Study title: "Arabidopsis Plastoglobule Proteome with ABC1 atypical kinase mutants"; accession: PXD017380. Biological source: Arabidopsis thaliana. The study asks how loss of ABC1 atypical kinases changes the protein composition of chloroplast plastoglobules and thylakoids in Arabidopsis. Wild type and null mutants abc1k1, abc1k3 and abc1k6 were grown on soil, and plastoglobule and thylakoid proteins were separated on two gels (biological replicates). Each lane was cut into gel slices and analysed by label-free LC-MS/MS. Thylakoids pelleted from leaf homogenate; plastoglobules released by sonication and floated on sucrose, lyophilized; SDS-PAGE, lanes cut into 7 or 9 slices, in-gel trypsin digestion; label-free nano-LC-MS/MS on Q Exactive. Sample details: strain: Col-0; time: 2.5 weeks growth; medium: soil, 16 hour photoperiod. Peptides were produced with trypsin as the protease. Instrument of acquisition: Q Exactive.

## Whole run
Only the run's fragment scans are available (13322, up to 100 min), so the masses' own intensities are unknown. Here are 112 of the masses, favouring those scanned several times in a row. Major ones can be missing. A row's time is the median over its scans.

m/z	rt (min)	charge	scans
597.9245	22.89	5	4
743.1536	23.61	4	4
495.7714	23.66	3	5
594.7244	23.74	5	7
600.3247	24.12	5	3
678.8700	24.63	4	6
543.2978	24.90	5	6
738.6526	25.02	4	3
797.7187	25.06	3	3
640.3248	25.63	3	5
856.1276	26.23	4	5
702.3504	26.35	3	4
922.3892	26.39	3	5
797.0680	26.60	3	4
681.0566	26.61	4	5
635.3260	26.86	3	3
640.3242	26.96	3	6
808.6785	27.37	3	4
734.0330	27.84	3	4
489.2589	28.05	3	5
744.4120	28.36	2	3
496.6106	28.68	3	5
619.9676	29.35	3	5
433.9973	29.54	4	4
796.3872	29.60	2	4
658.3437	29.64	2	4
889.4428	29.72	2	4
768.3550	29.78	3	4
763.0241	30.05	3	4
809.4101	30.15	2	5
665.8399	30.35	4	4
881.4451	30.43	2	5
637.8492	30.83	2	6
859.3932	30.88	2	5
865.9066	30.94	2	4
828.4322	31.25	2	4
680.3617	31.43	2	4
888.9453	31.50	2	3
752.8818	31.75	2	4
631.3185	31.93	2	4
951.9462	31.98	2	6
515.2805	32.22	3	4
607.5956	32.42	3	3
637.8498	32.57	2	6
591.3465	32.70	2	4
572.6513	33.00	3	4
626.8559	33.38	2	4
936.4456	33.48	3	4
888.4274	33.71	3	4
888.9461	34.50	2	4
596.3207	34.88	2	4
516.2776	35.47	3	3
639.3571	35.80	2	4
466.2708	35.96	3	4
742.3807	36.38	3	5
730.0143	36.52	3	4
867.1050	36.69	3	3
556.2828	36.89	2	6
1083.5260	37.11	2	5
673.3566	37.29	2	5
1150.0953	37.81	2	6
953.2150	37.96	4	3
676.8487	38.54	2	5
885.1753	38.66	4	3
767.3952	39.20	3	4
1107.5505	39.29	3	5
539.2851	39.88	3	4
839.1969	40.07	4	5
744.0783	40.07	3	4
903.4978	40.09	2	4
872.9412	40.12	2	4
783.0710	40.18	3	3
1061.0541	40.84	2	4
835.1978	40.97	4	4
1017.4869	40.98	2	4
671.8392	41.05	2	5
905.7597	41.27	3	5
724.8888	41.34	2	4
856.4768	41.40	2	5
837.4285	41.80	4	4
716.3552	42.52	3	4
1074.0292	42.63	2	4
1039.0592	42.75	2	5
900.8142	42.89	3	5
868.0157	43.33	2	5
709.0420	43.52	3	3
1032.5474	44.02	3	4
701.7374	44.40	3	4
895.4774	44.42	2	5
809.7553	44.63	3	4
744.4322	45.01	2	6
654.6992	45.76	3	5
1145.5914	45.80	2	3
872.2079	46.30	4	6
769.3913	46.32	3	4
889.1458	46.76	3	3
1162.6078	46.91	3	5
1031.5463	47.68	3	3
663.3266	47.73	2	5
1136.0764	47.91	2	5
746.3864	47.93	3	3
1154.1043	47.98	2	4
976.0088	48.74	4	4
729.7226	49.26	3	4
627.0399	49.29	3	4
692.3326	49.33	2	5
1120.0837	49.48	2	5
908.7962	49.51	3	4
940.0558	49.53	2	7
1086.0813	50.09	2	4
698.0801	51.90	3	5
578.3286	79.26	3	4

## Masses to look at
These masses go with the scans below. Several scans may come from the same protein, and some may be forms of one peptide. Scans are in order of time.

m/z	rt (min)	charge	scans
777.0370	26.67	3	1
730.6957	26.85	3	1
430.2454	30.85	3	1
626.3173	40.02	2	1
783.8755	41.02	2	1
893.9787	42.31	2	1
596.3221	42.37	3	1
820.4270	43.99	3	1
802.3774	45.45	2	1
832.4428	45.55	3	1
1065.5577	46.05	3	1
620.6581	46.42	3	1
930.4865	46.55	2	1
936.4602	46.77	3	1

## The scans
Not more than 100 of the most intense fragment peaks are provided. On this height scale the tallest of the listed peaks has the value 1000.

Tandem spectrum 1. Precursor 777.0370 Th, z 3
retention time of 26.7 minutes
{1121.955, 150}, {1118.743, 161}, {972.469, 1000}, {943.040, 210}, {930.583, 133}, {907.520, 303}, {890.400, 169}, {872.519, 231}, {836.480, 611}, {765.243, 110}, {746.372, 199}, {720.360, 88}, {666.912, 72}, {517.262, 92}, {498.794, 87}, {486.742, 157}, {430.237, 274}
Assignment: STIEETQTPANANPETQSPDAK (60%)
Peaks accounted for:
ion	m/z
y_9	972.469
y_4	430.237
y_7	746.372
b_8	890.400
y_9 2+	486.742
y_5	517.262
y_14 2+	720.360

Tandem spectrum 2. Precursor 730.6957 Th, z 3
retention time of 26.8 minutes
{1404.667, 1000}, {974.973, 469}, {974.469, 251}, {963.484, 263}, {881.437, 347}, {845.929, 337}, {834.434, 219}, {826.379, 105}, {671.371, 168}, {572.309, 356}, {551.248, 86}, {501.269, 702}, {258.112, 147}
Assignment: ELGEASAKPSEQEYVAPEQK (90%)
Peaks accounted for:
ion	m/z
y_12	1404.667
y_4	501.269
y_18 2+ 13C	974.973
y_5	572.309
y_16 2+	881.437
y_15 2+	845.929
y_8	963.484
y_18 2+	974.469
y_7	834.434
y_6	671.371

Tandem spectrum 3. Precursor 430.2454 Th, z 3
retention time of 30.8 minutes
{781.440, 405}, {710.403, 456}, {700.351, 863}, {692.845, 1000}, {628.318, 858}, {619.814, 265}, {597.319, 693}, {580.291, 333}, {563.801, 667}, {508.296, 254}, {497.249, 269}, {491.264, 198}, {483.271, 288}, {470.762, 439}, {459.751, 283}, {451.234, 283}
Assignment: KLEHALQFFR (90%)
Peaks accounted for:
ion	m/z
y_4	597.319
y_5	710.403
y_6	781.440
y_4-NH3	580.291
internal LEHA	451.234
y_7 2+	459.751
b_4	508.296
b_4-NH3	491.264

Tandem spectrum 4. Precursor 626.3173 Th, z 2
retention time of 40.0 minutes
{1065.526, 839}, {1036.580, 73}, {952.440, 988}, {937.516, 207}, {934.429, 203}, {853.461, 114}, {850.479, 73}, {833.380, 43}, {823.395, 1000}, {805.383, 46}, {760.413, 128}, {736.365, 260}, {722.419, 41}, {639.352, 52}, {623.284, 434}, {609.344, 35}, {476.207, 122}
Assignment: SVIESLFEDGR (99%)
Peaks accounted for:
ion	m/z
y_7	823.395
y_8	952.440
y_9	1065.526
y_5	623.284
y_6	736.365
y_8-H2O	934.429
y_4	476.207
y_7-H2O	805.383

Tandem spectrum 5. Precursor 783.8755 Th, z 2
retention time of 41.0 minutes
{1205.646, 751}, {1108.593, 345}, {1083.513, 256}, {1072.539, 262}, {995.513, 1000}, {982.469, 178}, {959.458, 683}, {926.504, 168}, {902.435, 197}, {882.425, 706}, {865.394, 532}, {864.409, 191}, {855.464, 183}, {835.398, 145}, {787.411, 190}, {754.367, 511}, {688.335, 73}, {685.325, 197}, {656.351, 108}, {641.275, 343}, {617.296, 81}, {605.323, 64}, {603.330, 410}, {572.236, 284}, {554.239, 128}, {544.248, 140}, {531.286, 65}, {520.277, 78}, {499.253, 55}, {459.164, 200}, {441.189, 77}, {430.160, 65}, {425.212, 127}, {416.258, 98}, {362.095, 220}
Assignment: MDDPLIQLSEDYK (99%)
Peaks accounted for:
ion	m/z
y_8	995.513
y_10	1205.646
y_7	882.425
y_7-NH3	865.394
y_6	754.367
y_10 2+	603.330
y_9	1108.593
y_5	641.275
b_5	572.236
b_3	362.095
b_6	685.325
y_7-H2O	864.409
a_5	544.248
y_4	554.239
Apparently also in the isolation window: VQLAETYLSQAALGDANADAIGR [z=3] - y_8 787.411, y_9 902.435, y_10 959.458, y_11 1072.539

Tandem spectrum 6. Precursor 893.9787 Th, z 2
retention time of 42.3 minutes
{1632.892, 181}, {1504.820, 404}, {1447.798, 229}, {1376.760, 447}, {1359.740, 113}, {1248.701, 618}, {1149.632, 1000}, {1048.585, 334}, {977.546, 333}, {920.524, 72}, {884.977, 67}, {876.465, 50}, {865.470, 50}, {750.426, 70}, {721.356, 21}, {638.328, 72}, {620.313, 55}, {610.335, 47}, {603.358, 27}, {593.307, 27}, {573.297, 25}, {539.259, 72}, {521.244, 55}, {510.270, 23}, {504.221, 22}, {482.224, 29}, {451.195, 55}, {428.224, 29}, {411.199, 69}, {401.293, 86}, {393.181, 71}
Assignment: GPGAGAQVTAGGIFSDILR (99%)
Peaks accounted for:
ion	m/z
y_11	1149.632
y_12	1248.701
y_13	1376.760
y_15	1504.820
y_10	1048.585
y_9	977.546
y_14	1447.798
y_17	1632.892
y_13-NH3	1359.740
y_3	401.293
b_8	638.328
y_8	920.524
b_7	539.259
b_6	411.199
precursor-H2O 2+	884.977
b_7-H2O	521.244
b_8-H2O	620.313
y_18 2+	865.470
a_8	610.335

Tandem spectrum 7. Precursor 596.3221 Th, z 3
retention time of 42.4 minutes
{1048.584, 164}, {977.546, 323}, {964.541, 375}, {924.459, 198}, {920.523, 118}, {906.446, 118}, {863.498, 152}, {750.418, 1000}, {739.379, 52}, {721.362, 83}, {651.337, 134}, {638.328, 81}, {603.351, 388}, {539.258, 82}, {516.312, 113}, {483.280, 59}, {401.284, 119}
Same neutral mass as scan 6, in a different charge state and at about the same time. The peaks in common include scan 6's b_7, b_8, y_3, y_8, y_9 and y_10.
Assignment: GPGAGAQVTAGGIFSDILR (99%)
Peaks accounted for:
ion	m/z
y_6	750.418
y_5	603.351
y_9	977.546
b_12	924.459
y_10	1048.584
y_7	863.498
y_3	401.284
b_12-H2O	906.446
y_8	920.523
y_4	516.312
b_9-H2O	721.362
b_7	539.258
b_8	638.328
b_9	739.379

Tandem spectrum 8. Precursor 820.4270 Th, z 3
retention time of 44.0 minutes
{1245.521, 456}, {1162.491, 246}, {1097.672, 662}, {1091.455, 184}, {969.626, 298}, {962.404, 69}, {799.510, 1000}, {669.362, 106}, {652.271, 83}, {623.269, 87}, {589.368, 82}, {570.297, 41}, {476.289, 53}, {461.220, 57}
Assignment: SYTHYFYEATVGAGLPIISTLR (90%)
Peaks accounted for:
ion	m/z
y_7	799.510
y_11	1097.672
b_10-H2O	1245.521
y_9	969.626
b_9	1162.491
b_8	1091.455
b_10-H2O 2+	623.269
b_5	652.271
y_5	589.368
b_7	962.404
y_4	476.289

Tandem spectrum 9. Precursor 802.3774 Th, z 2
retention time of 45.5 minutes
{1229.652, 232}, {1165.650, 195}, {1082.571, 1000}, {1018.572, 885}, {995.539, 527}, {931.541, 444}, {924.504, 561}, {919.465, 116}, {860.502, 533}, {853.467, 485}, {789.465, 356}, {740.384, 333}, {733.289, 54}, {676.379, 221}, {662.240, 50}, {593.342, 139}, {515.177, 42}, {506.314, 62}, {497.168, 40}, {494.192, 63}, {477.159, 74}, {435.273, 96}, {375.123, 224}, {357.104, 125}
Assignment: DGSDFSAAIM[Oxidation]SALFR (99%)
Peaks accounted for:
ion	m/z
y_10	1082.571
y_10-CH4SO	1018.572
y_8	924.504
y_8-CH4SO	860.502
y_9	995.539
y_7	853.467
y_9-CH4SO	931.541
y_7-CH4SO	789.465
y_6	740.384
y_11	1229.652
b_4	375.123
y_6-CH4SO	676.379
y_11-CH4SO	1165.650
y_5	593.342
b_4-H2O	357.104
y_3	435.273
y_4	506.314
b_8-H2O	733.289
b_7-H2O	662.240

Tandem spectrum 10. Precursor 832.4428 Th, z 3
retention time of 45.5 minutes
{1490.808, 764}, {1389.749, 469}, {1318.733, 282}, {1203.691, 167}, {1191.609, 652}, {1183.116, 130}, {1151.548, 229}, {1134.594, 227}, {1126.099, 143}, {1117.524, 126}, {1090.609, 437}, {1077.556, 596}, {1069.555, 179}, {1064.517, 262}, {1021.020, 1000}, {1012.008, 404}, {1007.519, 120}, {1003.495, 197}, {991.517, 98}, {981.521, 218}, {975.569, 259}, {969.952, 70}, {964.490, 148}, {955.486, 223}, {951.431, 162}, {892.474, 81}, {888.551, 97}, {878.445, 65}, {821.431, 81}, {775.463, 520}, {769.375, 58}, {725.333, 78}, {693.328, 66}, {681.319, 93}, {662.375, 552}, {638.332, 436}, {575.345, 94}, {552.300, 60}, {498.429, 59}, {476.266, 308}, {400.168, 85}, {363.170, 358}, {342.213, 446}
Assignment: IDLLNQNGHTADLDSLLSVLSEK (99%)
Peaks accounted for:
ion	m/z
y_19 2+	1021.020
y_14	1490.808
y_22 2+	1191.609
y_20 2+	1077.556
y_6	662.375
y_7	775.463
y_13	1389.749
y_10	1090.609
y_19-H2O 2+	1012.008
y_4	476.266
y_12	1318.733
y_9	975.569
y_18-NH3 2+	955.486
y_11	1203.691
y_22-NH3 2+	1183.116
y_8	888.551
y_5	575.345
b_5-NH3	552.300

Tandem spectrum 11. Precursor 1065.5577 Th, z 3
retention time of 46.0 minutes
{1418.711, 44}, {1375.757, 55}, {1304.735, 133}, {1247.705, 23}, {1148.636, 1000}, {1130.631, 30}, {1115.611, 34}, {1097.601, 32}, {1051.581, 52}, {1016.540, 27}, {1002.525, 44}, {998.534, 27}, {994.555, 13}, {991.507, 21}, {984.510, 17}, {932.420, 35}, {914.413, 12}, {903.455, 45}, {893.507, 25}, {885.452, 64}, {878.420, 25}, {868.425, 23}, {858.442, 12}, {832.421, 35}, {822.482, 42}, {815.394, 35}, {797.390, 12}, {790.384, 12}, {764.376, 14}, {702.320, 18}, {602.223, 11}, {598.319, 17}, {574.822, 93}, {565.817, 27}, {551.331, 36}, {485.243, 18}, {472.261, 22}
Assignment: GFATIDNLALVNVEGTGM[Oxidation]AGVPGTASAIFSAVK (90%)
Peaks accounted for:
ion	m/z
y_12	1148.636
y_14	1304.735
y_12 2+	574.822
b_9-H2O	885.452
y_15	1375.757
y_11	1051.581
b_9	903.455
y_8	822.482
b_8	832.421
b_8-NH3	815.394
b_11	1115.611
b_11-H2O	1097.601
y_12-H2O	1130.631
b_10	1016.540
y_12-H2O 2+	565.817
b_10-H2O	998.534
y_9	893.507
y_13	1247.705
b_5-H2O	472.261
b_7-NH3	702.320
y_10	994.555

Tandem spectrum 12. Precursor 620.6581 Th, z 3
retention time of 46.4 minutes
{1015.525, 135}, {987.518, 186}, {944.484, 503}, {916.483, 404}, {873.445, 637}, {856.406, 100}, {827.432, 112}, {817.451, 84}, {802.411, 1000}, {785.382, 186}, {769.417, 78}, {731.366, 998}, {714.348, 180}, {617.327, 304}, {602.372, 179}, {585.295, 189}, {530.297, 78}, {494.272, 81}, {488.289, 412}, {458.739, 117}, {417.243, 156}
Assignment: FPTLASDIAAAANEALER (99%)
Peaks accounted for:
ion	m/z
y_7	802.411
y_6	731.366
y_8	873.445
y_9	944.484
y_4	488.289
b_9	916.483
b_6	617.327
y_7-NH3	785.382
b_10	987.518
b_7-H2O	714.348
y_3	417.243
y_10	1015.525
b_8-H2O	827.432
y_8-NH3	856.406
b_5	530.297

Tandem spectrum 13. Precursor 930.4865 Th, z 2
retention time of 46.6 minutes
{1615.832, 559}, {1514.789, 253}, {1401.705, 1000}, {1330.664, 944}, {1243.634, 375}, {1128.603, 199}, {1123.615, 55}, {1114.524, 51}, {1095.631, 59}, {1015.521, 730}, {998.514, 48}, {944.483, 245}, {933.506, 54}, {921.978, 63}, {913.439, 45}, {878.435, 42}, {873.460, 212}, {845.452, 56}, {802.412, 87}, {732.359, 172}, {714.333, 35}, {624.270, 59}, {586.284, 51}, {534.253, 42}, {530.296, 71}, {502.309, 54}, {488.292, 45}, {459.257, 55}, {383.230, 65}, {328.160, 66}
The same neutral mass as scan 12, at another charge and at about the same time. Shared peaks include that scan's b_5, y_4, y_7, y_9 and y_10.
Assignment: FPTLASDIAAAANEALER (99%)
Peaks accounted for:
ion	m/z
y_14	1401.705
y_13	1330.664
y_10	1015.521
y_16	1615.832
b_13	1243.634
y_15	1514.789
y_9	944.483
y_11	1128.603
b_7	732.359
y_7	802.412
b_5	530.296
internal PTLA	383.230
precursor-NH3 2+	921.978
b_8	845.452
b_4	459.257
y_4	488.292

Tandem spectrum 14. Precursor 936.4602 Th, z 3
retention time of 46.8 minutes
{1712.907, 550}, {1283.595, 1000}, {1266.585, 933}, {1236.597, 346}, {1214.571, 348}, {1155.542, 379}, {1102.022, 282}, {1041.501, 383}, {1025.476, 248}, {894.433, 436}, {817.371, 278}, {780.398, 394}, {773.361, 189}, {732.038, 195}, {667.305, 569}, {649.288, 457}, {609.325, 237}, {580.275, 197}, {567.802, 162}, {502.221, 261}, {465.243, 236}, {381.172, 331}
Assignment: SDLGEFPAPDPSVLVQNFNISDFNGK (90%)
Peaks accounted for:
ion	m/z
y_11	1283.595
y_11-NH3	1266.585
y_6	667.305
b_6	649.288
y_8	894.433
y_7	780.398
y_9	1041.501
y_10	1155.542
b_8	817.371
b_5	502.221
internal PDPSVL	609.325
y_4	465.243
y_5	580.275

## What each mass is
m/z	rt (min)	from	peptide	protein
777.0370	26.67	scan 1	STIEETQTPANANPETQSPDAK (uncertain)	At2g37230, if the peptide is right
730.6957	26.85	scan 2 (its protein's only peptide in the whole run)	ELGEASAKPSEQEYVAPEQK	hypothetical protein (A0A7G2F6T4) (rests on one peptide)
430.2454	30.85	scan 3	KLEHALQFFR	At2g37230
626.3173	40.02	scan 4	SVIESLFEDGR	At2g37230
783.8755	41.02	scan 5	MDDPLIQLSEDYK	ndhD
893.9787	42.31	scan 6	GPGAGAQVTAGGIFSDILR	AKHSDH1 (or a close relative)
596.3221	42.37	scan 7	GPGAGAQVTAGGIFSDILR	AKHSDH1 (or a close relative)
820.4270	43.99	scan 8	SYTHYFYEATVGAGLPIISTLR	AKHSDH1 (or a close relative)
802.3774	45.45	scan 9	DGSDFSAAIM[Oxidation]SALFR	AKHSDH1
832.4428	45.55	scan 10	IDLLNQNGHTADLDSLLSVLSEK	At2g37230
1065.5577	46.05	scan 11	GFATIDNLALVNVEGTGM[Oxidation]AGVPGTASAIFSAVK	AKHSDH1
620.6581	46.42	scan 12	FPTLASDIAAAANEALER	DRP1C
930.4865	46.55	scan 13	FPTLASDIAAAANEALER	DRP1C
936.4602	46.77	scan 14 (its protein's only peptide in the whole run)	SDLGEFPAPDPSVLVQNFNISDFNGK	VDE1 (rests on one peptide)

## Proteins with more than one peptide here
- Scans 3, 4 and 10: 3 peptides of Large ribosomal subunit protein mL102 (rPPR5) (At2g37230, Q9ZUU3). These scans cover residues 129-138, 583-593 and 638-660 of its 757 residues. Scan 1 may belong here too.
- Scans 6, 7, 8, 9 and 11: 4 peptides of Bifunctional aspartokinase/homoserine dehydrogenase 1, chloroplastic (AKHSDH1, Q9SA18). These scans cover residues 287-301, 395-427, 688-709 and 884-902 of its 911 residues. 2 of the peptides could also come from a close relative.